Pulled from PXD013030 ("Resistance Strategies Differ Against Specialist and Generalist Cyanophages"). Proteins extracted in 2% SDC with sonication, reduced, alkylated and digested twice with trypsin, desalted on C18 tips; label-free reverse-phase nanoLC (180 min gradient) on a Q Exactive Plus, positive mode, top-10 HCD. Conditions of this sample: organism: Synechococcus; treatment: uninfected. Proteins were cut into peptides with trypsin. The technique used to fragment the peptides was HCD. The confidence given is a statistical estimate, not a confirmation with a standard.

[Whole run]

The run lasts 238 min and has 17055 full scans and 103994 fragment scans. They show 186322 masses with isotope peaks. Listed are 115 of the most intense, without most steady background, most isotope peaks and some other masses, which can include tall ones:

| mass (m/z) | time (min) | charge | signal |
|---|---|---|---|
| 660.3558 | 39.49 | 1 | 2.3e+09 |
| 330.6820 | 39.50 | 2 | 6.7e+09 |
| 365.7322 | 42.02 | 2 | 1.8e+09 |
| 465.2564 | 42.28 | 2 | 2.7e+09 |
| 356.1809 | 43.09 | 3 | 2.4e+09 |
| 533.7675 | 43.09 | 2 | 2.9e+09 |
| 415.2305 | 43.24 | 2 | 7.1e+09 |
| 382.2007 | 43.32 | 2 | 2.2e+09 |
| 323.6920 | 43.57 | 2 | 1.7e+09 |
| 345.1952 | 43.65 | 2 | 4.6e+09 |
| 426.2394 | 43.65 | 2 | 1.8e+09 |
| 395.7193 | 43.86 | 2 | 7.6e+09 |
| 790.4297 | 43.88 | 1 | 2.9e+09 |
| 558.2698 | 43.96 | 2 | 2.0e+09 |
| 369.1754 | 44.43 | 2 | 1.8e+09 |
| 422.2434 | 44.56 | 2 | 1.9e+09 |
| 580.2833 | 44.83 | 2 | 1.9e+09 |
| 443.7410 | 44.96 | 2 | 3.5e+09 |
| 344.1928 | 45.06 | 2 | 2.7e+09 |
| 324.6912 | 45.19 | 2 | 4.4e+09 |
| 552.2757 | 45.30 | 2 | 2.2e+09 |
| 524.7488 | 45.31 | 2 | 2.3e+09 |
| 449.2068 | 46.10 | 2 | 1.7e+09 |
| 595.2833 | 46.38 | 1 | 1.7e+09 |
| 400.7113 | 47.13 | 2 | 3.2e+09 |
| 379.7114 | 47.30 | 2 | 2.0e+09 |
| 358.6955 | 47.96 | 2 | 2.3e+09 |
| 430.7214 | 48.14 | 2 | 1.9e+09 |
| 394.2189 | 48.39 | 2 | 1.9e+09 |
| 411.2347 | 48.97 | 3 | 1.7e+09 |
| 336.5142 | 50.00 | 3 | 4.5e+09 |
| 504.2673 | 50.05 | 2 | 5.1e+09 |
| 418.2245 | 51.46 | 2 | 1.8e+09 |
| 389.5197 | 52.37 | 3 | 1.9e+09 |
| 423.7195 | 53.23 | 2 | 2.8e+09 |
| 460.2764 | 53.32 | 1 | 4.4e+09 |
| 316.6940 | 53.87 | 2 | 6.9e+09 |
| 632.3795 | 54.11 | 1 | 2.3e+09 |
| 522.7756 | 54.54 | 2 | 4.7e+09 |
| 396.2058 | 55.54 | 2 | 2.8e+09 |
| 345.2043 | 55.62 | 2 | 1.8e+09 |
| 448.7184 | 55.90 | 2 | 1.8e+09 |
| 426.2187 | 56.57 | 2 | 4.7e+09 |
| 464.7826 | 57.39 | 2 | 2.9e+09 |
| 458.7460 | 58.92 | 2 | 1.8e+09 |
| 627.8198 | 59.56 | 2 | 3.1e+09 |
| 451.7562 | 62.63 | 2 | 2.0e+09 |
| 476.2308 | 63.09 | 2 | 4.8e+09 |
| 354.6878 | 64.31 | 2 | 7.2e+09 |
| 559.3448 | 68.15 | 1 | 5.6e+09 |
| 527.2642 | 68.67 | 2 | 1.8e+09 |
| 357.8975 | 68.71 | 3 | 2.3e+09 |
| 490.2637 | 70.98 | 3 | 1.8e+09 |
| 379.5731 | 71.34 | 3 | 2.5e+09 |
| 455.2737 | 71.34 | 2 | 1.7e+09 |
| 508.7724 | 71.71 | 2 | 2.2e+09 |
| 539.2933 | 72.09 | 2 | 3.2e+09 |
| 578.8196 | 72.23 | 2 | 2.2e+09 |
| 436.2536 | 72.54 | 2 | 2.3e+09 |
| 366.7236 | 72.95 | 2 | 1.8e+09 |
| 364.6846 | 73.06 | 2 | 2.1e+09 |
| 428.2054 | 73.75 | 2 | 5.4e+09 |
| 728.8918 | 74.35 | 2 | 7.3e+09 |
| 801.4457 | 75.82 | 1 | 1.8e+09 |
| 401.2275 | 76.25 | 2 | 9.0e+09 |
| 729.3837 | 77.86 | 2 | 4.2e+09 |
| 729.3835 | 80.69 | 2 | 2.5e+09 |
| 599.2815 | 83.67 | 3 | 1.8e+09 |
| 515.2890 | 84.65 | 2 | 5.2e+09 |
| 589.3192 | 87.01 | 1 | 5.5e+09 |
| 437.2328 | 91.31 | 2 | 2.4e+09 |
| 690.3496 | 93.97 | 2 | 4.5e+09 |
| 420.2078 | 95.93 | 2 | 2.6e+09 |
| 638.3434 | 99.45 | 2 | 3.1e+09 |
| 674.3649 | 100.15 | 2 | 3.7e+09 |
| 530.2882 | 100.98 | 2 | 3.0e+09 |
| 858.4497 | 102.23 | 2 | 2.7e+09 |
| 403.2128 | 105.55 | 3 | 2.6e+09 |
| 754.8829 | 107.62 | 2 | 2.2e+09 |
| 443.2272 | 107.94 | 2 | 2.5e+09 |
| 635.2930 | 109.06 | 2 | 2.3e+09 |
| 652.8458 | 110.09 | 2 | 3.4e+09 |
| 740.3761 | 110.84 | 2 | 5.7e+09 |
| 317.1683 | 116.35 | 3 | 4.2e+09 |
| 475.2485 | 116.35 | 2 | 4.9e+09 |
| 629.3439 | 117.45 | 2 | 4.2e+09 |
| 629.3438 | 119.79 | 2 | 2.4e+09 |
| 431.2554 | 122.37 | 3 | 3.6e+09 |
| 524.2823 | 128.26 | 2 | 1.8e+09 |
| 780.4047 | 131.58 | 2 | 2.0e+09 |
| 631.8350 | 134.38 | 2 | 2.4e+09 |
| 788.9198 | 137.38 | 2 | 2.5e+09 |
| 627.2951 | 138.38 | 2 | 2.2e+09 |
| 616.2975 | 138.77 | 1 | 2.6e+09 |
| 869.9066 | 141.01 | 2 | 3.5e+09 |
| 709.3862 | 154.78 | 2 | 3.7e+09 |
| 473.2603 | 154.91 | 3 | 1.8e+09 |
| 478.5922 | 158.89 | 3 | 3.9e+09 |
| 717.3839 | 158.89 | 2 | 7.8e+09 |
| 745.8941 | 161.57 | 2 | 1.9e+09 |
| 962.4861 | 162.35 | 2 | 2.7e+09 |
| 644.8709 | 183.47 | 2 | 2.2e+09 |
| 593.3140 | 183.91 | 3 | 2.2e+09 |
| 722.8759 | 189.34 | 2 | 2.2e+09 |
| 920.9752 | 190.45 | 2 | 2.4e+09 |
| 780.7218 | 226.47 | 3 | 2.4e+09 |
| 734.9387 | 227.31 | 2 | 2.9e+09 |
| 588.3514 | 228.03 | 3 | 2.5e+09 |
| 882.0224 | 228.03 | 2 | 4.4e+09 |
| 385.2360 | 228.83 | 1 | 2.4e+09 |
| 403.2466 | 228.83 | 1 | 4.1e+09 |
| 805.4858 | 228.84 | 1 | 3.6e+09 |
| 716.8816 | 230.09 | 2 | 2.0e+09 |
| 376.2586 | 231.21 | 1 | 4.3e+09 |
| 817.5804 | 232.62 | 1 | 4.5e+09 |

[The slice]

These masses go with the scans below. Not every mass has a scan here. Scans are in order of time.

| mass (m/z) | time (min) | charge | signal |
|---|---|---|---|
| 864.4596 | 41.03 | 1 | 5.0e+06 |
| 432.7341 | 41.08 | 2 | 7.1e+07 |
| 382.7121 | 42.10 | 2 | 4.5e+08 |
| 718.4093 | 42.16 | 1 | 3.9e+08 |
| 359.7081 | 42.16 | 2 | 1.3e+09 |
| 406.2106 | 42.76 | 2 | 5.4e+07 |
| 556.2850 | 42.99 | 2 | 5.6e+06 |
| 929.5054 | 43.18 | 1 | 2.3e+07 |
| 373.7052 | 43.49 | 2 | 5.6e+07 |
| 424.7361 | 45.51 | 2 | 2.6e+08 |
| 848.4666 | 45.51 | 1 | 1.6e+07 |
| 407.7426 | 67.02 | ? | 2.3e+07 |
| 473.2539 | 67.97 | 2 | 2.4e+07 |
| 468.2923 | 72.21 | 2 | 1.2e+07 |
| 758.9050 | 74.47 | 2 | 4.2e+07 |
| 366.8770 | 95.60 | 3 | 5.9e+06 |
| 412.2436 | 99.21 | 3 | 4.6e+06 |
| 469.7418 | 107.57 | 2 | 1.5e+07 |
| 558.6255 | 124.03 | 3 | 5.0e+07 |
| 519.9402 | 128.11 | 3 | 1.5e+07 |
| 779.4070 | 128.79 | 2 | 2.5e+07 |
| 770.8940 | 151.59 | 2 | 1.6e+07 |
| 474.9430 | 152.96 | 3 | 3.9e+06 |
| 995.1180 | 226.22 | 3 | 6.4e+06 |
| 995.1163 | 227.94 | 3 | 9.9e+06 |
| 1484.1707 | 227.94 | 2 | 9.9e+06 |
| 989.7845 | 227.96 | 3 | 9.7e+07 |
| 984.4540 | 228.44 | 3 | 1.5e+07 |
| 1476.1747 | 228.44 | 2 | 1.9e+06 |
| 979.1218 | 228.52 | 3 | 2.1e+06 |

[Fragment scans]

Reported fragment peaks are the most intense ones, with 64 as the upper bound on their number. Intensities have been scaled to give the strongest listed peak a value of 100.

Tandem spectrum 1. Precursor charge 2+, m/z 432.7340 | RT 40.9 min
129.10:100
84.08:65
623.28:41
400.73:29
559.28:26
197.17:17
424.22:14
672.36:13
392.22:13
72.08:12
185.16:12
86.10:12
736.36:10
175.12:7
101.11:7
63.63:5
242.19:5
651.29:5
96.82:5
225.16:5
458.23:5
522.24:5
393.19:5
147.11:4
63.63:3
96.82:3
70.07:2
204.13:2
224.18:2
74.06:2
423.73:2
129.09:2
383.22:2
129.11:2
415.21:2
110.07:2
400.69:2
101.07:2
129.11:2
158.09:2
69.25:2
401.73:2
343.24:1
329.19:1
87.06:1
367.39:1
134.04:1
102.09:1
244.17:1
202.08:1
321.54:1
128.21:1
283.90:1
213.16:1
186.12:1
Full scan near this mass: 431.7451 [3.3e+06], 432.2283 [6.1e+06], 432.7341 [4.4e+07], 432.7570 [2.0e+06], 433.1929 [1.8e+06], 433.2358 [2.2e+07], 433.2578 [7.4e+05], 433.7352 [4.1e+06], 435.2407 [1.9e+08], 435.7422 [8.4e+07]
What it could be: {"KITEAM[+15.9949]R": "secure, 99%"}
Peak annotations: 175.12 = y1; 393.19 = y3; 522.24 = y4; 623.28 = y5; 736.36 = y6; 242.19 = b2; 343.24 = b3; 158.09 = y1-NH3; 329.19 = y3-CH4SO; 458.23 = y4-CH4SO; 559.28 = y5-CH4SO; 672.36 = y6-CH4SO; 224.18 = b2-H2O; 225.16 = b2-NH3; 101.11 = a1; 400.73 = p-CH4SO 2+; 423.73 = p-H2O 2+; 424.22 = p-NH3 2+; 74.06 = immonium T; 84.08 = immonium K-NH3; 86.10 = immonium L/I; 129.11 = immonium R

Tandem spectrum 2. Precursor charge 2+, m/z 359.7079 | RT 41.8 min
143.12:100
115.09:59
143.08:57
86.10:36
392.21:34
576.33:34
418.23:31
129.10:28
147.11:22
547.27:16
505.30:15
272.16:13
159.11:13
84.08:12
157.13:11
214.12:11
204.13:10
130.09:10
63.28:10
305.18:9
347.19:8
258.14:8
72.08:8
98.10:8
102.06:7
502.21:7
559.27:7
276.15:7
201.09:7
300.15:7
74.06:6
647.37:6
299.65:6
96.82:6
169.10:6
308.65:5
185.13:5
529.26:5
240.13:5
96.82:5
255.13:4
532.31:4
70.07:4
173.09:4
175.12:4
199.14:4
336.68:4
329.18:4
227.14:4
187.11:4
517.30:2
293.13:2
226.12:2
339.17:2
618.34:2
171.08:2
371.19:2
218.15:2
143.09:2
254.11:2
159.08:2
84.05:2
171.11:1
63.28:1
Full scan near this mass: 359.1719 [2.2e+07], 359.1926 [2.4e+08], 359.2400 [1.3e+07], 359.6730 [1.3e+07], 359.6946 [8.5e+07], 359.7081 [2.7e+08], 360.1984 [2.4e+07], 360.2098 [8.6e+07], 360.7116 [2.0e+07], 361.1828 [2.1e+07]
What it could be: {"AAAISTGK": "secure, 99%"}
Peak annotations: 147.11 = y1; 204.13 = y2; 305.18 = y3; 392.21 = y4; 505.30 = y5; 576.33 = y6; 647.37 = y7; 143.08 = b2; 214.12 = b3; 129.10 = y1-H2O; 130.09 = y1-NH3; 187.11 = y2-NH3; 115.09 = a2; 157.13 = int(AI-CO); 159.08 = int(TG); 185.13 = int(AI); 272.16 = int(AIS); 74.06 = immonium T; 84.08 = immonium K-NH3; 86.10 = immonium L/I

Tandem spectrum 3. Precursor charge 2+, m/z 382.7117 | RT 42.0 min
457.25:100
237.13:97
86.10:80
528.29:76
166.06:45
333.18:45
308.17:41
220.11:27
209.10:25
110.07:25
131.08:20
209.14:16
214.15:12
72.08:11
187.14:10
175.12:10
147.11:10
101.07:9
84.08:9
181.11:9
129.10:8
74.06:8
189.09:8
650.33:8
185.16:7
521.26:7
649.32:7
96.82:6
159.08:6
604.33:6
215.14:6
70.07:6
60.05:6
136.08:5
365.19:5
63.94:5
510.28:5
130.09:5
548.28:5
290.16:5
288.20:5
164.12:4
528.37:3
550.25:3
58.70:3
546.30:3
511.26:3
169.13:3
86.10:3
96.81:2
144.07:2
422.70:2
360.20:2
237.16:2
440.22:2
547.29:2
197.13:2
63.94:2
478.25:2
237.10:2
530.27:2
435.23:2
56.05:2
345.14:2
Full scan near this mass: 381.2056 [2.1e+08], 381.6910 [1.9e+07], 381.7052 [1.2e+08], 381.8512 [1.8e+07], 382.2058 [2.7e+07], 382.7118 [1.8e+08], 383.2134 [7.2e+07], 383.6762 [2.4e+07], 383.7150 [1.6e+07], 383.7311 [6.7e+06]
What it could be: {"VHAPGAGR": "secure, 99%"}
Peak annotations: 175.12 = y1; 360.20 = y4; 457.25 = y5; 528.29 = y6; 333.18 = y7 2+; 237.13 = b2; 308.17 = b3; 440.22 = y5-NH3; 511.26 = y6-NH3; 290.16 = b3-H2O; 209.14 = a2; 181.11 = int(HA-CO); 209.10 = int(HA); 70.07 = immonium P; 72.08 = immonium V; 110.07 = immonium H

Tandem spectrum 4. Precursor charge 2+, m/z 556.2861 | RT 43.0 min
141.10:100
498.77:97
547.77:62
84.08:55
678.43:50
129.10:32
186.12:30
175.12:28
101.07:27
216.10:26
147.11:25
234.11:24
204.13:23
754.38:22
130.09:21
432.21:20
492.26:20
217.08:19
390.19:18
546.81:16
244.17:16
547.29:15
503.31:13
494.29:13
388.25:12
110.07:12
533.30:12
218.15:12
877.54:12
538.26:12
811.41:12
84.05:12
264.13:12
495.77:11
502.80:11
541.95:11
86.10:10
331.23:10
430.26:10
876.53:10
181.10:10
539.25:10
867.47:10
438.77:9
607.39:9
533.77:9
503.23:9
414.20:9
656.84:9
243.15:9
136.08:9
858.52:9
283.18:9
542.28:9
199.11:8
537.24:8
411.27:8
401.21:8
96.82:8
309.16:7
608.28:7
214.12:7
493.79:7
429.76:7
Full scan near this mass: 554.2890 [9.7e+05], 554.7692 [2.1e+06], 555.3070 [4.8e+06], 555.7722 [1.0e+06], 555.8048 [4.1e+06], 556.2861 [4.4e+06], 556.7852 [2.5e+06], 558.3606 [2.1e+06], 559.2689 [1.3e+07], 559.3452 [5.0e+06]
What it could be: not identified

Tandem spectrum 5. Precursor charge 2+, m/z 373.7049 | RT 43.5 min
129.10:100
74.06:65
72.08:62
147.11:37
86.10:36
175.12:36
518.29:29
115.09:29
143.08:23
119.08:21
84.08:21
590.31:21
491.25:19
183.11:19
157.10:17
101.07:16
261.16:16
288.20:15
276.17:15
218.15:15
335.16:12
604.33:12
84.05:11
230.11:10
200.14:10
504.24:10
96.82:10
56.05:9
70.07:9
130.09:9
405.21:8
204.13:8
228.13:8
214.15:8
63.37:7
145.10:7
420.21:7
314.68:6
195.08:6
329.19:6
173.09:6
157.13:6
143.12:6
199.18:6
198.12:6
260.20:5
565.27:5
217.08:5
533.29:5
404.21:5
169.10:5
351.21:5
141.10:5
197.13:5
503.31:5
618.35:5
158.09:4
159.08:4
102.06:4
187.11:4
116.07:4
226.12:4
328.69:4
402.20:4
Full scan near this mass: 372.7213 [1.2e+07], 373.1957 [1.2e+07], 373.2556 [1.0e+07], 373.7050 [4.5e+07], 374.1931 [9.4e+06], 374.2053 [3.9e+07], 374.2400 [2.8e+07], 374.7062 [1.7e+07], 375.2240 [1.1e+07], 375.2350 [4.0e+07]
Compared with scan 2, this peptide measures about 27.99 Da heavier. The peaks in common include scan 2's b2, y1 and y2. Moved by the same mass: that scan's y4 to 420.21, y5 to 533.29, y6 to 604.33.
What it could be: {"AAAIS[+27.9949]TGK": "uncertain, 50%", "AAAIST[+27.9949]GK": "outside chance, 35%"}
These differ only in where the modification sits.
Peak annotations under the best match: 147.11 = y1; 204.13 = y2; 420.21 = y4; 533.29 = y5; 604.33 = y6; 143.08 = b2; 129.10 = y1-H2O; 130.09 = y1-NH3; 187.11 = y2-NH3; 402.20 = y4-H2O; 115.09 = a2; 74.06 = immonium T; 84.08 = immonium K-NH3; 86.10 = immonium L/I

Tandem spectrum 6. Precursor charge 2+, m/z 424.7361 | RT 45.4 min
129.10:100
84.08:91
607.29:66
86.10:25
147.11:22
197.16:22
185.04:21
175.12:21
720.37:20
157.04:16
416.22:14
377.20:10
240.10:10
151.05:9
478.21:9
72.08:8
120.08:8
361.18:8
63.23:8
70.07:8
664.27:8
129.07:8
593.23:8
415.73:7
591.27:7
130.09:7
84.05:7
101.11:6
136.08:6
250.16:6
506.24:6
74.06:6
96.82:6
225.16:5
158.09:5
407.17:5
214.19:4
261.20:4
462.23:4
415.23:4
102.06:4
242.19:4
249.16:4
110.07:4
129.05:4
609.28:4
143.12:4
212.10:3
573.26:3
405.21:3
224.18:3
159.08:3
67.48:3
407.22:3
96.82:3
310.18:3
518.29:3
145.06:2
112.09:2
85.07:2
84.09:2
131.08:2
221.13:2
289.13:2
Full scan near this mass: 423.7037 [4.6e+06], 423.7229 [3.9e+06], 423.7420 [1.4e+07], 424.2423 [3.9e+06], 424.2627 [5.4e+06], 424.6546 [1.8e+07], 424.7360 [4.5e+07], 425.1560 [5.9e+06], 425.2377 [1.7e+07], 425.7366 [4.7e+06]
Relative to scan 1, this peptide measures about 16.00 Da lighter. Recurring here: scan 1's b2 and y1. Shifted by that mass: that scan's y3 to 377.20, y4 to 506.24, y5 to 607.29, y6 to 720.37.
What it could be: {"KITEAMR": "secure, 99%"}
Peak annotations: 175.12 = y1; 377.20 = y3; 506.24 = y4; 607.29 = y5; 720.37 = y6; 242.19 = b2; 158.09 = y1-NH3; 289.13 = y2-NH3; 224.18 = b2-H2O; 225.16 = b2-NH3; 101.11 = a1; 214.19 = a2; 415.73 = p-H2O 2+; 416.22 = p-NH3 2+; 74.06 = immonium T; 84.05 = immonium E-H2O; 84.08 = immonium K-NH3; 86.10 = immonium L/I; 102.06 = immonium E; 112.09 = immonium R-NH3

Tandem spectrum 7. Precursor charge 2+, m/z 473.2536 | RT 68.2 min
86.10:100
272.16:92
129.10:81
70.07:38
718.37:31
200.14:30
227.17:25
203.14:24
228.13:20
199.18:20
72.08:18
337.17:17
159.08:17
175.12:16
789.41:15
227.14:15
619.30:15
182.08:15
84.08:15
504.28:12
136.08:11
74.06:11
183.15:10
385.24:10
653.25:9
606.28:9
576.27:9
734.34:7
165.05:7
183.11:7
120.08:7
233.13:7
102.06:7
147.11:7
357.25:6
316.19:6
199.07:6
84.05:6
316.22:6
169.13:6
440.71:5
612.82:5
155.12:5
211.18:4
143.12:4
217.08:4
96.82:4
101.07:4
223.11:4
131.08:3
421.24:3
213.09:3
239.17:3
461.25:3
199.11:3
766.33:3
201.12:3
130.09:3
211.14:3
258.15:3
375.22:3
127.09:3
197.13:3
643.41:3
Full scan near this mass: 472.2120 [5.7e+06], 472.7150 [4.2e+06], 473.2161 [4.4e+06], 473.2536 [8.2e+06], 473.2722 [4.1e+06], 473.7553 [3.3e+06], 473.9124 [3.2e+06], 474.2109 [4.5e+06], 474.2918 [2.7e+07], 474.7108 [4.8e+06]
What it could be: {"[+57.0215]-VAVDSIER": "probable, 85%"}
Peak annotations: 175.12 = y1; 504.28 = y4; 619.30 = y5; 718.37 = y6; 789.41 = y7; 228.13 = b2; 129.10 = a1; 200.14 = a2; 72.08 = immonium V; 84.05 = immonium E-H2O; 86.10 = immonium L/I; 102.06 = immonium E

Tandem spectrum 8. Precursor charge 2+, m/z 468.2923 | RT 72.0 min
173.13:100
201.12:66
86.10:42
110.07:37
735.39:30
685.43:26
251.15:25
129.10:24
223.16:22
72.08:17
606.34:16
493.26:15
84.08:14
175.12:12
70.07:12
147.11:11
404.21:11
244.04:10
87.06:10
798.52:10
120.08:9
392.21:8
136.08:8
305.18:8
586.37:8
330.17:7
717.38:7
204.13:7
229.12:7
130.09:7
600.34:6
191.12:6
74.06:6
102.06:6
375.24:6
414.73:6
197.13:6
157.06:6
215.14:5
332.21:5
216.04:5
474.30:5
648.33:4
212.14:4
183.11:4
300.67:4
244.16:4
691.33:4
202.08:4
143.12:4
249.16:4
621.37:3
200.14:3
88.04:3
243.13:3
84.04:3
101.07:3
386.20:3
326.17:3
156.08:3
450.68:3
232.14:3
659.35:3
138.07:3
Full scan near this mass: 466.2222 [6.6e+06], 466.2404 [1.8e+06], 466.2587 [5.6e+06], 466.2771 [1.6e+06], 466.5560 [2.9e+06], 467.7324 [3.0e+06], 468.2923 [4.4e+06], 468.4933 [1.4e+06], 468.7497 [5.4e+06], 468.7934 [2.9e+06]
What it could be: {"HLVQLVAR": "favoured, 65%"}
Peak annotations: 175.12 = y1; 586.37 = y5; 685.43 = y6; 798.52 = y7; 251.15 = b2; 332.21 = b3-H2O; 223.16 = a2; 72.08 = immonium V; 84.04 = immonium Q-NH3; 86.10 = immonium L/I; 101.07 = immonium Q; 110.07 = immonium H

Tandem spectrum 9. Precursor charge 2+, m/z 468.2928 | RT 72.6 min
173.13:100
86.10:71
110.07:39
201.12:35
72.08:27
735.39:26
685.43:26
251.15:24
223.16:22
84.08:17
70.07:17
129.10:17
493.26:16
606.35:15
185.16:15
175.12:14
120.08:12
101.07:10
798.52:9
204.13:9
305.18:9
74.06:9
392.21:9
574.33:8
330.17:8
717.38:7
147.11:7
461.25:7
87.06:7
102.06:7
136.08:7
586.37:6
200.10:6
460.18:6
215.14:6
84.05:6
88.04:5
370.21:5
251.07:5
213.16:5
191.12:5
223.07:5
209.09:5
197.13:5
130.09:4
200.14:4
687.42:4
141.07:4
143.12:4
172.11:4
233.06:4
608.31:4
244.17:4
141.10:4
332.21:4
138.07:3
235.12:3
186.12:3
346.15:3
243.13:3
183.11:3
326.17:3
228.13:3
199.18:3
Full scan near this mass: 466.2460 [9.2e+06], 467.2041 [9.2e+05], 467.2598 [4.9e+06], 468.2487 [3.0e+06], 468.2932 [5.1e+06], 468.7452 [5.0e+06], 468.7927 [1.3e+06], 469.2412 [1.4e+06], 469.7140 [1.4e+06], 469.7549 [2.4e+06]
What it could be: {"HLVQLVAR": "probable, 95%"}
Peak annotations: 175.12 = y1; 586.37 = y5; 685.43 = y6; 798.52 = y7; 251.15 = b2; 332.21 = b3-H2O; 461.25 = b4-NH3; 574.33 = b5-NH3; 223.16 = a2; 72.08 = immonium V; 84.05 = immonium Q-NH3; 86.10 = immonium L/I; 101.07 = immonium Q; 110.07 = immonium H

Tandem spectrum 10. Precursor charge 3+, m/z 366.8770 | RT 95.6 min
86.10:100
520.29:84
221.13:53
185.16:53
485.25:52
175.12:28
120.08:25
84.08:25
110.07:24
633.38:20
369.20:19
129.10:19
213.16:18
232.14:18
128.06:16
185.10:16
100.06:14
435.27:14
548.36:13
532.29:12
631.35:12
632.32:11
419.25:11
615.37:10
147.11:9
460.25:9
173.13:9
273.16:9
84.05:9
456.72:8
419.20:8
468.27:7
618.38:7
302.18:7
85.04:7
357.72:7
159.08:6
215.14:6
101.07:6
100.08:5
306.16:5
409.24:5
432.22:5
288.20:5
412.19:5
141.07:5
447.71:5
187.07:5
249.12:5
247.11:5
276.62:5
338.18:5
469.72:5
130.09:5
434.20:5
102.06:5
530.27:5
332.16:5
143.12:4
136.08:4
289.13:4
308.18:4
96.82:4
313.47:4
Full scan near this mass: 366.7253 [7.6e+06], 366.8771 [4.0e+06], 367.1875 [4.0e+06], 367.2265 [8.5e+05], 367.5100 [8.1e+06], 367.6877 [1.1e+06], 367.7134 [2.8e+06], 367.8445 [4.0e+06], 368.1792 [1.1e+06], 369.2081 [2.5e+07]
What it could be: {"[-17.0265]-QGLHLVVHGR": "secure, 99%"}
Peak annotations: 175.12 = y1; 232.14 = y2; 369.20 = y3; 185.10 = y3 2+; 468.27 = y4; 409.24 = y7 2+; 273.16 = y7 3+; 419.20 = b4; 532.29 = b5; 631.35 = b6; 84.05 = a1; 141.07 = a2; 86.10 = immonium L/I; 101.07 = immonium Q; 110.07 = immonium H

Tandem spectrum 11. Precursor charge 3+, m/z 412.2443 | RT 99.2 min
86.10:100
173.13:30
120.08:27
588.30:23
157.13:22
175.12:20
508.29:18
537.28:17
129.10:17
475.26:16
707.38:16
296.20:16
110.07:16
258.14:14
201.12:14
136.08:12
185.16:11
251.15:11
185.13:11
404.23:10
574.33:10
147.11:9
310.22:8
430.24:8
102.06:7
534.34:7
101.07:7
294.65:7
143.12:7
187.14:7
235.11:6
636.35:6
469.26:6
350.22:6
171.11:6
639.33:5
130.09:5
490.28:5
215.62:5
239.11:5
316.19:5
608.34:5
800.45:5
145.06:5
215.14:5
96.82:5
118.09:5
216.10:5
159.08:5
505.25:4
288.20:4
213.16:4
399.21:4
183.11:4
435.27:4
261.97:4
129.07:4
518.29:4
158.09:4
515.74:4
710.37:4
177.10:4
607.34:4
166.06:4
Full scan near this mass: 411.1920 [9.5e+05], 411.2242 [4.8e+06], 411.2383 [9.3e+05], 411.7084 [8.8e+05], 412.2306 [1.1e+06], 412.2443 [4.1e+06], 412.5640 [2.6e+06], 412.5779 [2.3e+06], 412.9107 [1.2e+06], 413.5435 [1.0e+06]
What it could be: {"ALLHVIPEQSK": "favoured, 80%"}
Peak annotations: 147.11 = y1; 588.30 = y5; 294.65 = y5 2+; 800.45 = y7; 469.26 = y8 2+; 185.13 = b2; 435.27 = b4; 534.34 = b5; 129.10 = y1-H2O; 130.09 = y1-NH3; 157.13 = a2; 350.22 = int(LHV); 86.10 = immonium L/I; 101.07 = immonium Q; 102.06 = immonium E; 110.07 = immonium H

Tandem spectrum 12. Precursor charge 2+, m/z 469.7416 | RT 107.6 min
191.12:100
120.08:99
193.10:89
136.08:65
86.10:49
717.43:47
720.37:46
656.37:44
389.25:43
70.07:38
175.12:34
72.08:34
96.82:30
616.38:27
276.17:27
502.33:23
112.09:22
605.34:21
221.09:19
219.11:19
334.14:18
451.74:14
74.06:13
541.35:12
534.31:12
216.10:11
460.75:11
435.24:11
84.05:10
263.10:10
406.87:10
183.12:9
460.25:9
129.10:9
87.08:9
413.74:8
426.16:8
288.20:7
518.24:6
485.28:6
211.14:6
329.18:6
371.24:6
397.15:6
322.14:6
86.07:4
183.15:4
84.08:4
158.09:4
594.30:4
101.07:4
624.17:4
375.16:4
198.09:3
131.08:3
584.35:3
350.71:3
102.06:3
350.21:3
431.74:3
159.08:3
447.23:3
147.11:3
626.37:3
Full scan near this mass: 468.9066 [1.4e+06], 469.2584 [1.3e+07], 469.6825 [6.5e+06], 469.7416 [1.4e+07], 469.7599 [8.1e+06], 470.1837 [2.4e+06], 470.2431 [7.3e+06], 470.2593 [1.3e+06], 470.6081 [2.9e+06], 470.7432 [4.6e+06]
What it could be: {"AFDAVM[+15.9949]LR": "secure, 99%"}
Peak annotations: 175.12 = y1; 288.20 = y2; 435.24 = y3; 534.31 = y4; 605.34 = y5; 720.37 = y6; 219.11 = b2; 334.14 = b3; 158.09 = y1-NH3; 371.24 = y3-CH4SO; 541.35 = y5-CH4SO; 656.37 = y6-CH4SO; 191.12 = a2; 72.08 = immonium V; 86.10 = immonium L/I; 112.09 = immonium R-NH3; 120.08 = immonium F

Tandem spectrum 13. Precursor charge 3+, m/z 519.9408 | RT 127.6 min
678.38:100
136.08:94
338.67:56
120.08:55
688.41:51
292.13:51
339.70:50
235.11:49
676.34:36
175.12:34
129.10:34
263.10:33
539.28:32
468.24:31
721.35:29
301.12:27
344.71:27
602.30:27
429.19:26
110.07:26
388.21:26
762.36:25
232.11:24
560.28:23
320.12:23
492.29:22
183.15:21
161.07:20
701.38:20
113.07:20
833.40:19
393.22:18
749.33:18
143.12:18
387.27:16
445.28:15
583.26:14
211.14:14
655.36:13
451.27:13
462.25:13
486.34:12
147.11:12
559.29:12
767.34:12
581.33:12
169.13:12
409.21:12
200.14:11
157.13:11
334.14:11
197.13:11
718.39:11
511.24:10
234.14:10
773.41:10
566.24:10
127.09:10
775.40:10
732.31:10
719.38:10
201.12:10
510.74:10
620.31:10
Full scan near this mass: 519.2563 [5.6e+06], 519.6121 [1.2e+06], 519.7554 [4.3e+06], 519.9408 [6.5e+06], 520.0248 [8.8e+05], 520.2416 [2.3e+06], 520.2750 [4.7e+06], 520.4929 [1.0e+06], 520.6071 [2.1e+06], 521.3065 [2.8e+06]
What it could be: {"QHYPGPSLPIYASK": "secure, 98%"}
Peak annotations: 147.11 = y1; 234.14 = y2; 468.24 = y4; 581.33 = y5; 678.38 = y6; 339.70 = y6 2+; 429.19 = b3; 583.26 = b5; 767.34 = b7; 129.10 = y1-H2O; 566.24 = b5-NH3; 749.33 = b7-H2O; 110.07 = immonium H; 136.08 = immonium Y

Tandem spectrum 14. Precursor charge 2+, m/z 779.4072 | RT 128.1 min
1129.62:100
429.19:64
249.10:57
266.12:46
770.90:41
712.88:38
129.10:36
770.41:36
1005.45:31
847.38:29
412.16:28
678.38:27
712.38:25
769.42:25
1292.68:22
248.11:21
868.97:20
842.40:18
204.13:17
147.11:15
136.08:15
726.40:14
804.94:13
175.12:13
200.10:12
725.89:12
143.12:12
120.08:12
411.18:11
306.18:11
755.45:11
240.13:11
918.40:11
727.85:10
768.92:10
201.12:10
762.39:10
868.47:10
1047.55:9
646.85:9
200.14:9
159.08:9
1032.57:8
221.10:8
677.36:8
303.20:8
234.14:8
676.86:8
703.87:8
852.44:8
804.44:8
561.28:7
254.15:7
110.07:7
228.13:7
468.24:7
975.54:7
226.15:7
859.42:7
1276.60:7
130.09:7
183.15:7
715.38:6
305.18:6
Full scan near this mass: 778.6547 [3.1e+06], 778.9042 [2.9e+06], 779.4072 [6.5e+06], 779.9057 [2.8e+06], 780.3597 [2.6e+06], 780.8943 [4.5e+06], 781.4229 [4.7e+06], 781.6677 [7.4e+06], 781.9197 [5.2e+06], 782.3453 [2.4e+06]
The same neutral mass as scan 13, at another charge. Shared peaks include scan 13's b3, y1, y2, y4 and y6.
What it could be: {"QHYPGPSLPIYASK": "secure, 99%"}
Peak annotations: 147.11 = y1; 234.14 = y2; 305.18 = y3; 468.24 = y4; 678.38 = y6; 975.54 = y9; 1032.57 = y10; 1129.62 = y11; 1292.68 = y12; 646.85 = y12 2+; 715.38 = y13 2+; 266.12 = b2; 429.19 = b3; 129.10 = y1-H2O; 130.09 = y1-NH3; 248.11 = b2-H2O; 249.10 = b2-NH3; 411.18 = b3-H2O; 412.16 = b3-NH3; 770.41 = p-H2O 2+; 770.90 = p-NH3 2+; 159.08 = int(AS); 201.12 = int(SL); 110.07 = immonium H; 136.08 = immonium Y

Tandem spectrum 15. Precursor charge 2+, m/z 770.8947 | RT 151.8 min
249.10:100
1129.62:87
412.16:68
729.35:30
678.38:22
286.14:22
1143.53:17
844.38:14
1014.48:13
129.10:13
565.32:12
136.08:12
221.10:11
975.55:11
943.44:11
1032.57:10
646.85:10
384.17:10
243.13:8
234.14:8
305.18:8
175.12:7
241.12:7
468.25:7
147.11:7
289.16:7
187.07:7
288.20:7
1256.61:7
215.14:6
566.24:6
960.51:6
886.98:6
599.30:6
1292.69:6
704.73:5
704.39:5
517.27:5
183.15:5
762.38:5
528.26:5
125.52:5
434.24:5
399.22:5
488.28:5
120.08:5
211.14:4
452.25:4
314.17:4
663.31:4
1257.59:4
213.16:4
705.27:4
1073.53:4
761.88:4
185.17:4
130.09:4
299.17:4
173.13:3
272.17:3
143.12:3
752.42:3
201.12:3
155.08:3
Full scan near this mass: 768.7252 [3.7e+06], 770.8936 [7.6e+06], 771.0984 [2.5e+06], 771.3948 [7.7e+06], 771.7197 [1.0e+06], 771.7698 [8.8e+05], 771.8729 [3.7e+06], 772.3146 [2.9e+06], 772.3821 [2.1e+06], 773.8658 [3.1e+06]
Against scan 14, the neutral mass is about 17.03 Da lighter. Shared peaks include that scan's y3, y4, y6, y9, y10, y11, y12 and y12 2+. Moved by the same mass: scan 14's b2 to 249.10, b3 to 412.16.
What it could be: {"[-17.0265]-QHYPGPSLPIYASK": "secure, 99%"}
Peak annotations: 147.11 = y1; 234.14 = y2; 305.18 = y3; 468.25 = y4; 678.38 = y6; 975.55 = y9; 488.28 = y9 2+; 1032.57 = y10; 1129.62 = y11; 565.32 = y11 2+; 1292.69 = y12; 646.85 = y12 2+; 249.10 = b2; 412.16 = b3; 566.24 = b5; 1073.53 = b10; 129.10 = y1-H2O; 130.09 = y1-NH3; 528.26 = b10-H2O 2+; 221.10 = a2; 384.17 = a3; 761.88 = p-H2O 2+; 762.38 = p-NH3 2+; 155.08 = int(PG); 173.13 = int(SL-CO); 183.15 = int(LP-CO); 201.12 = int(SL); 211.14 = int(LP); 452.25 = int(PGPSL); 136.08 = immonium Y

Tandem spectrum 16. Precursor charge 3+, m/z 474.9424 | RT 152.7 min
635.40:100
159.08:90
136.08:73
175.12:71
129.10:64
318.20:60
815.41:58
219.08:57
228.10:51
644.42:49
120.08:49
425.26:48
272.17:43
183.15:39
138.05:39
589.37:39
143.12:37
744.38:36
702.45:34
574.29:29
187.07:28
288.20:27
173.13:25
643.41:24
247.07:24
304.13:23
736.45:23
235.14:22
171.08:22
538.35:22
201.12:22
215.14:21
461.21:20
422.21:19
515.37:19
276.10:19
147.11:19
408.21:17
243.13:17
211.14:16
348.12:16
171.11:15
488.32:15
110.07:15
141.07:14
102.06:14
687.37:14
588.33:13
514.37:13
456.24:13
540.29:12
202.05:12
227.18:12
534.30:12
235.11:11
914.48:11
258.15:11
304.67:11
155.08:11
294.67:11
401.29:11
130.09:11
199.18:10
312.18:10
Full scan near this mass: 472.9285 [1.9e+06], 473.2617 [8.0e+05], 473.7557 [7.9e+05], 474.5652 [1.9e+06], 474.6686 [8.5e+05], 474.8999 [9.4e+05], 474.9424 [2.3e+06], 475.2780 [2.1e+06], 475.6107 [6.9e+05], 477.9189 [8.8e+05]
What it could be: {"AM[+15.9949]ELILTPIIHR": "secure, 99%"}
Peak annotations: 175.12 = y1; 312.18 = y2; 425.26 = y3; 538.35 = y4; 635.40 = y5; 318.20 = y5 2+; 736.45 = y6; 219.08 = b2; 348.12 = b3; 461.21 = b4; 574.29 = b5; 687.37 = b6; 155.08 = b2-CH4SO; 102.06 = immonium E; 110.07 = immonium H

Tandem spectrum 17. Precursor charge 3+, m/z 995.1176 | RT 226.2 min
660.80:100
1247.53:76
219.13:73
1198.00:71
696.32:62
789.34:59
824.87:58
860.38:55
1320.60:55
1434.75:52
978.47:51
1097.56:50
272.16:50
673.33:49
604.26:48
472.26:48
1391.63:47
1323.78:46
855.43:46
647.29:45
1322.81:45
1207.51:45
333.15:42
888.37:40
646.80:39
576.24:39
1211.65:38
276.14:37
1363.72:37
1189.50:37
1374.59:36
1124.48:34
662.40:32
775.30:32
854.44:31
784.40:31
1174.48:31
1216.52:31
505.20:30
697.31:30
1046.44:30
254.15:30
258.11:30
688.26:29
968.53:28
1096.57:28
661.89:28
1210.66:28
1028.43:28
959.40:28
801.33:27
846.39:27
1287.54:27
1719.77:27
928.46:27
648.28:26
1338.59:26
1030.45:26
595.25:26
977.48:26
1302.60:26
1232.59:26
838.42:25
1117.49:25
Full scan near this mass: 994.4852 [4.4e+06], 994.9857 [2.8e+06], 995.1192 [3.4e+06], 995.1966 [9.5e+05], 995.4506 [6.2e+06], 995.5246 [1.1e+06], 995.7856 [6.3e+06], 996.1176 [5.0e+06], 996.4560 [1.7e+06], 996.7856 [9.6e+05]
What it could be: {"KM[+15.9949]PVTTGDC[+57.0215]SNIAGEAASYFDM[+31.9898]VISAIS": "outside chance, 35%"}
Peak annotations: 219.13 = y2; 276.14 = b2; 472.26 = b4; 1207.51 = b11; 604.26 = b11 2+; 1320.60 = b12; 660.80 = b12 2+; 1391.63 = b13; 696.32 = b13 2+; 789.34 = b15 2+; 824.87 = b16 2+; 1719.77 = b17; 860.38 = b17 2+; 1198.00 = b22 2+; 1247.53 = b23 2+; 272.16 = y3-H2O; 1189.50 = b11-H2O; 595.25 = b11-H2O 2+; 1374.59 = b13-NH3; 1338.59 = b25-H2O 2+; 258.11 = int(AGE)

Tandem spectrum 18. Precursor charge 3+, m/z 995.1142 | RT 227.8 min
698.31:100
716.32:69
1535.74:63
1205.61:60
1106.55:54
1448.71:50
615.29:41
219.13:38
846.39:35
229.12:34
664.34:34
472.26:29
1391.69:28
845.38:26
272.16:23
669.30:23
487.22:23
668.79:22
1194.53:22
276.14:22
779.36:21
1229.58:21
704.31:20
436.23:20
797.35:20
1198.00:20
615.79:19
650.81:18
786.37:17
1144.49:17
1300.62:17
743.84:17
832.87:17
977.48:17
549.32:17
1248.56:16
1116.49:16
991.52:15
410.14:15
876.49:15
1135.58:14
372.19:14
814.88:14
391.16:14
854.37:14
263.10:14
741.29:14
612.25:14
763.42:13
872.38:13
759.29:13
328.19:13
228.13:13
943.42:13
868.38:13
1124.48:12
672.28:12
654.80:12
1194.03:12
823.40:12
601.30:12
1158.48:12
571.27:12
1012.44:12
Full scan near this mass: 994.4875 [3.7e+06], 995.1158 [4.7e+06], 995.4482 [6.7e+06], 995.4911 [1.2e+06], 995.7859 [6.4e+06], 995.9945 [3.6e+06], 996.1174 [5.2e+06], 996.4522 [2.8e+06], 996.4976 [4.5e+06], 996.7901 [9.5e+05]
What it could be: {"KM[+31.9898]PVTTGDC[+57.0215]SNIAGEAASYFDM[+15.9949]VISAIS": "outside chance, 35%"}
Peak annotations: 219.13 = y2; 612.25 = b11 2+; 668.79 = b12 2+; 704.31 = b13 2+; 797.35 = b15 2+; 832.87 = b16 2+; 868.38 = b17 2+; 1124.48 = b21 2+; 1198.00 = b22 2+; 272.16 = y3-H2O; 669.30 = b12 2+ M+1

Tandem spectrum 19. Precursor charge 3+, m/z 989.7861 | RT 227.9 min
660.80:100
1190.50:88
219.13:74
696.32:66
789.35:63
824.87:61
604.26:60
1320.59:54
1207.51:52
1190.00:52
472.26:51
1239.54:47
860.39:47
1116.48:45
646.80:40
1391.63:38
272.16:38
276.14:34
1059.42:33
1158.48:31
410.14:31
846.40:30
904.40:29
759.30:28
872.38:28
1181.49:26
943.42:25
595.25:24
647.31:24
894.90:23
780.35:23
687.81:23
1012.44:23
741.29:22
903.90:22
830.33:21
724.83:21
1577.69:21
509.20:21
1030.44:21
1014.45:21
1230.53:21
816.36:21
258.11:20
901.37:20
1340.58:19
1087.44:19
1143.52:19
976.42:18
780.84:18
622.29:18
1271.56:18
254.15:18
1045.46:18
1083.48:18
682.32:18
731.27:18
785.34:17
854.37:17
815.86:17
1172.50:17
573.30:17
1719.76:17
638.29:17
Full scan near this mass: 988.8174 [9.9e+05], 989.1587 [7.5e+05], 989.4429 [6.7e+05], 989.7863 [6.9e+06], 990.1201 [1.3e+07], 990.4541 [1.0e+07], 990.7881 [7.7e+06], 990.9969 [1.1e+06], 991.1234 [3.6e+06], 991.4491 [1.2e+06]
What it could be: {"KM[+15.9949]PVTTGDC[+57.0215]SNIAGEAASYFDM[+15.9949]VISAIS": "secure, 99%"}
Peak annotations: 219.13 = y2; 276.14 = b2; 472.26 = b4; 573.30 = b5; 846.40 = b8; 1207.51 = b11; 604.26 = b11 2+; 1320.59 = b12; 660.80 = b12 2+; 1391.63 = b13; 696.32 = b13 2+; 724.83 = b14 2+; 1577.69 = b15; 789.35 = b15 2+; 824.87 = b16 2+; 1719.76 = b17; 860.39 = b17 2+; 903.90 = b18 2+; 1116.48 = b21 2+; 1190.00 = b22 2+; 1239.54 = b23 2+; 272.16 = y3-H2O; 595.25 = b11-H2O 2+; 687.81 = b13-NH3 2+; 780.84 = b15-NH3 2+; 815.86 = b16-H2O 2+; 816.36 = b16-NH3 2+; 894.90 = b18-H2O 2+; 1181.49 = b22-NH3 2+; 1230.53 = b23-H2O 2+; 258.11 = int(AGE); 410.14 = int(FDM[+15.9949]); 509.20 = int(FDM[+15.9949]V); 904.40 = b18 2+ M+1; 1190.50 = b22 2+ M+1

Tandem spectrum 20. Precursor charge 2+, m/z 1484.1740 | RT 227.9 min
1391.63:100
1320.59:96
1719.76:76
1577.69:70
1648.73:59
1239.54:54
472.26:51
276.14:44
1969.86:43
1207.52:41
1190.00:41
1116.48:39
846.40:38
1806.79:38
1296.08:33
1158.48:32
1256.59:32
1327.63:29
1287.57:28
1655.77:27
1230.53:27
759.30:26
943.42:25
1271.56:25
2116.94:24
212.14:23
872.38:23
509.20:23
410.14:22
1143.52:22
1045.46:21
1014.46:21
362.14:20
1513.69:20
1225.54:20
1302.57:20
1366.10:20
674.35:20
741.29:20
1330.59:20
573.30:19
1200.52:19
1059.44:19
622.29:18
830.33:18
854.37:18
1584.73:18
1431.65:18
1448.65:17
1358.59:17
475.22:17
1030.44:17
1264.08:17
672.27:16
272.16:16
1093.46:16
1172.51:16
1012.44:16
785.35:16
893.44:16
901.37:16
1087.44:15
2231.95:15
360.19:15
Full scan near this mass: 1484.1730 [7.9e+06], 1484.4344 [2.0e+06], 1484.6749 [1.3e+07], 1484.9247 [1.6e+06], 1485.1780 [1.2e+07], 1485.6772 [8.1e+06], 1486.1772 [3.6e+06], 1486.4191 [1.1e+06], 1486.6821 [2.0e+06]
Same neutral mass as scan 19, at another charge and at about the same time. Shared peaks include scan 19's b11, b12, b13, b15, b17, b21 2+, b22 2+ and b23 2+.
What it could be: {"KM[+15.9949]PVTTGDC[+57.0215]SNIAGEAASYFDM[+15.9949]VISAIS": "secure, 99%"}
Peak annotations: 276.14 = b2; 472.26 = b4; 573.30 = b5; 674.35 = b6; 846.40 = b8; 1093.46 = b10; 1207.52 = b11; 1320.59 = b12; 1391.63 = b13; 1448.65 = b14; 1577.69 = b15; 1648.73 = b16; 1719.76 = b17; 1806.79 = b18; 1969.86 = b19; 2116.94 = b20; 2231.95 = b21; 1116.48 = b21 2+; 1190.00 = b22 2+; 1239.54 = b23 2+; 1296.08 = b24 2+; 1431.65 = b27 2+; 272.16 = y3-H2O; 212.14 = b2-CH4SO; 1256.59 = b12-CH4SO; 1302.57 = b12-H2O; 1327.63 = b13-CH4SO; 1513.69 = b15-CH4SO; 1584.73 = b16-CH4SO; 1655.77 = b17-CH4SO; 1230.53 = b23-H2O 2+; 1287.57 = b24-NH3 2+; 1330.59 = b25-H2O 2+; 1366.10 = b26-H2O 2+; 360.19 = int(M[+15.9949]VI); 362.14 = int(DM[+15.9949]V); 410.14 = int(FDM[+15.9949]); 475.22 = int(DM[+15.9949]VI); 509.20 = int(FDM[+15.9949]V)

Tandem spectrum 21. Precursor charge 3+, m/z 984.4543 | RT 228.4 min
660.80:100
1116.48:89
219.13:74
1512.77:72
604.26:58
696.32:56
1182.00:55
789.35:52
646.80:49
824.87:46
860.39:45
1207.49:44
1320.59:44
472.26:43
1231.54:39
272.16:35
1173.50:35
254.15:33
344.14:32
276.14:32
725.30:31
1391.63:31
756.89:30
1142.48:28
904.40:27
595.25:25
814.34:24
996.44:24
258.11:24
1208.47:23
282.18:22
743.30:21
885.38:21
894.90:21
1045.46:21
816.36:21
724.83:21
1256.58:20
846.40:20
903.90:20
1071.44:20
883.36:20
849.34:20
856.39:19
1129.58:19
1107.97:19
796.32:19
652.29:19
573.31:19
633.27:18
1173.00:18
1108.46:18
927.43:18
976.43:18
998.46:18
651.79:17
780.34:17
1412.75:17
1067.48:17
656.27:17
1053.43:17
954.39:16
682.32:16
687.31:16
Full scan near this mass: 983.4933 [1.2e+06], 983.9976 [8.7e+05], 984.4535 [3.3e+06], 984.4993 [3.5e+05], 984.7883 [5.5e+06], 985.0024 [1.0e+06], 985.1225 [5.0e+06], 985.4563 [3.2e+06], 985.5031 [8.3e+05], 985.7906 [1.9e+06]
Relative to scan 20, the neutral mass is about 15.99 Da lighter. Shared peaks include that scan's b2, b4, b5, b8, b12, b13 and b21 2+. Shifted by that mass, divided by the ion's charge: scan 20's b22 2+ to 1182.00, b23 2+ to 1231.54.
What it could be: {"KM[+15.9949]PVTTGDC[+57.0215]SNIAGEAASYFDMVISAIS": "secure, 99%"}
Peak annotations: 219.13 = y2; 276.14 = b2; 472.26 = b4; 573.31 = b5; 846.40 = b8; 604.26 = b11 2+; 1320.59 = b12; 660.80 = b12 2+; 1391.63 = b13; 696.32 = b13 2+; 724.83 = b14 2+; 789.35 = b15 2+; 824.87 = b16 2+; 860.39 = b17 2+; 903.90 = b18 2+; 1116.48 = b21 2+; 1182.00 = b22 2+; 1231.54 = b23 2+; 272.16 = y3-H2O; 595.25 = b11-H2O 2+; 651.79 = b12-H2O 2+; 652.29 = b12-NH3 2+; 687.31 = b13-H2O 2+; 780.34 = b15-H2O 2+; 816.36 = b16-NH3 2+; 894.90 = b18-H2O 2+; 976.43 = b19-H2O 2+; 1107.97 = b21-NH3 2+; 1173.00 = b22-H2O 2+; 258.11 = int(AGE); 904.40 = b18 2+ M+1; 1173.50 = b22-H2O 2+ M+1

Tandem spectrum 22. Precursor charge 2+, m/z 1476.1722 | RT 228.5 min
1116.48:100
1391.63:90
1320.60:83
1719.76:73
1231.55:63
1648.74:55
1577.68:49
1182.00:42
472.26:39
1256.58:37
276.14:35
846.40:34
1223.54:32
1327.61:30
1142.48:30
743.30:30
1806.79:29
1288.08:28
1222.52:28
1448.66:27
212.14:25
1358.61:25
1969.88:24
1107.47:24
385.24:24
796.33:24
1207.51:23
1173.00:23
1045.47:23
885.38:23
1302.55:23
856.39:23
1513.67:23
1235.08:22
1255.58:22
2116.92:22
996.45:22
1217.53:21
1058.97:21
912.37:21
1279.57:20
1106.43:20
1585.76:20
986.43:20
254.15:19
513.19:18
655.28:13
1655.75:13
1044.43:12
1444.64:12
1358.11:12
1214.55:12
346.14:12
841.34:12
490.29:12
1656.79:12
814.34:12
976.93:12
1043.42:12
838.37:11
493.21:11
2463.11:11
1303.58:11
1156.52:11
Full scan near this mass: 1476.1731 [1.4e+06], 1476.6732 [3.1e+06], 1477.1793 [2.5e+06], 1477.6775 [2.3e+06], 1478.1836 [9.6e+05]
The same neutral mass as scan 21, in a different charge state and at about the same time. Recurring here: scan 21's b2, b4, b8, b12, b13, b21 2+, b22 2+ and b23 2+.
What it could be: {"KM[+15.9949]PVTTGDC[+57.0215]SNIAGEAASYFDMVISAIS": "secure, 99%"}
Peak annotations: 490.29 = y5; 276.14 = b2; 472.26 = b4; 846.40 = b8; 1207.51 = b11; 1320.60 = b12; 1391.63 = b13; 1448.66 = b14; 1577.68 = b15; 1648.74 = b16; 1719.76 = b17; 1806.79 = b18; 1969.88 = b19; 2116.92 = b20; 1058.97 = b20 2+; 1116.48 = b21 2+; 1182.00 = b22 2+; 1231.55 = b23 2+; 1288.08 = b24 2+; 212.14 = b2-CH4SO; 976.93 = b19-NH3 2+; 1107.47 = b21-H2O 2+; 1173.00 = b22-H2O 2+; 1222.52 = b23-H2O 2+; 1279.57 = b24-NH3 2+; 1358.11 = b26-H2O 2+; 1358.61 = b26-NH3 2+; 346.14 = int(DMV); 385.24 = int(ISAI); 493.21 = int(FDMV)

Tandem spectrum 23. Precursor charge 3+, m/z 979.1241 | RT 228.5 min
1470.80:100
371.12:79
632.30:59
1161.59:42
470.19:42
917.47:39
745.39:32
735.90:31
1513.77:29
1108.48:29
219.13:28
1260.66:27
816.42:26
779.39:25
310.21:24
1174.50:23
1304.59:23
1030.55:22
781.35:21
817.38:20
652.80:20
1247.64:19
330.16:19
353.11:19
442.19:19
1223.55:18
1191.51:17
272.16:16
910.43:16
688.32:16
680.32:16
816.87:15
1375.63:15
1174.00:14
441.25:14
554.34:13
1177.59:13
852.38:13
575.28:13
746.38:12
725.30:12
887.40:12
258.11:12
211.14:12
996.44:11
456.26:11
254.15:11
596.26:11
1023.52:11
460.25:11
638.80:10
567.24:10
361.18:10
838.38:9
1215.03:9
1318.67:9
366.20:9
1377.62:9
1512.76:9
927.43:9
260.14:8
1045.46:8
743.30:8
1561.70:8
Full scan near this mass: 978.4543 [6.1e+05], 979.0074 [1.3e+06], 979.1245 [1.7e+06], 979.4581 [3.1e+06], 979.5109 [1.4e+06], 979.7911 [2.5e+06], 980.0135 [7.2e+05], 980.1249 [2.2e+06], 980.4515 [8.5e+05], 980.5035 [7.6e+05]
Compared with scan 22, the neutral mass is about 15.98 Da lighter. Moved by the same mass, divided by the ion's charge: that scan's b11 to 1191.51, b12 to 1304.59, b13 to 1375.63, b15 to 1561.70, b21 2+ to 1108.48.
What it could be: {"KMPVTTGDC[+57.0215]SNIAGEAASYFDMVISAIS": "probable, 90%"}
Peak annotations: 219.13 = y2; 260.14 = b2; 456.26 = b4; 1191.51 = b11; 596.26 = b11 2+; 1304.59 = b12; 652.80 = b12 2+; 1375.63 = b13; 688.32 = b13 2+; 1561.70 = b15; 781.35 = b15 2+; 816.87 = b16 2+; 852.38 = b17 2+; 1108.48 = b21 2+; 1174.00 = b22 2+; 1223.55 = b23 2+; 272.16 = y3-H2O; 1174.50 = b11-NH3; 887.40 = b18-NH3 2+; 1215.03 = b23-NH3 2+; 258.11 = int(AGE)

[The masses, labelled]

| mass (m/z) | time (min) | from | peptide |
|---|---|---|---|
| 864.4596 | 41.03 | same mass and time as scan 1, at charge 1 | KITEAM[+15.9949]R |
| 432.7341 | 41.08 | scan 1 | KITEAM[+15.9949]R |
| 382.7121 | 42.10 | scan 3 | VHAPGAGR |
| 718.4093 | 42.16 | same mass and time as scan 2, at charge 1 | AAAISTGK |
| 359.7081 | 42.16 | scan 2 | AAAISTGK |
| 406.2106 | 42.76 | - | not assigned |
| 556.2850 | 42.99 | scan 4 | not assigned |
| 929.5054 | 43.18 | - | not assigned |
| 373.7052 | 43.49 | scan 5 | AAAIS[+27.9949]TGK (site uncertain) |
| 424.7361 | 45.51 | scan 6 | KITEAMR |
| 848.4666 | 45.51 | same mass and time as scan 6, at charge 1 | KITEAMR |
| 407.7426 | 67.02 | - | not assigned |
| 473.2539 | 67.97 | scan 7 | [+57.0215]-VAVDSIER |
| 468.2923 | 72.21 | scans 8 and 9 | HLVQLVAR |
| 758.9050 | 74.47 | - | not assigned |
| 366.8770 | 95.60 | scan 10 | [-17.0265]-QGLHLVVHGR |
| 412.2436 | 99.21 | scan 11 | ALLHVIPEQSK (uncertain) |
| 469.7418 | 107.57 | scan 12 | AFDAVM[+15.9949]LR |
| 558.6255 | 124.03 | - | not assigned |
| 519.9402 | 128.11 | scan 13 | QHYPGPSLPIYASK |
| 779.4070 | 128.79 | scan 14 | QHYPGPSLPIYASK |
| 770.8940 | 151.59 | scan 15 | [-17.0265]-QHYPGPSLPIYASK |
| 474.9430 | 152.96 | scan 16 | AM[+15.9949]ELILTPIIHR |
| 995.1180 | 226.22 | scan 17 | KM[+15.9949]PVTTGDC[+57.0215]SNIAGEAASYFDM[+31.9898]VISAIS (only a guess) |
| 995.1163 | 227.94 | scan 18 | KM[+31.9898]PVTTGDC[+57.0215]SNIAGEAASYFDM[+15.9949]VISAIS (only a guess) |
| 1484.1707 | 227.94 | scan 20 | KM[+15.9949]PVTTGDC[+57.0215]SNIAGEAASYFDM[+15.9949]VISAIS |
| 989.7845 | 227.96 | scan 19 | KM[+15.9949]PVTTGDC[+57.0215]SNIAGEAASYFDM[+15.9949]VISAIS |
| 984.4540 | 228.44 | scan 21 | KM[+15.9949]PVTTGDC[+57.0215]SNIAGEAASYFDMVISAIS |
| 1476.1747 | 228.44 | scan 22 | KM[+15.9949]PVTTGDC[+57.0215]SNIAGEAASYFDMVISAIS |
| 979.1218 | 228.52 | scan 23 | KMPVTTGDC[+57.0215]SNIAGEAASYFDMVISAIS |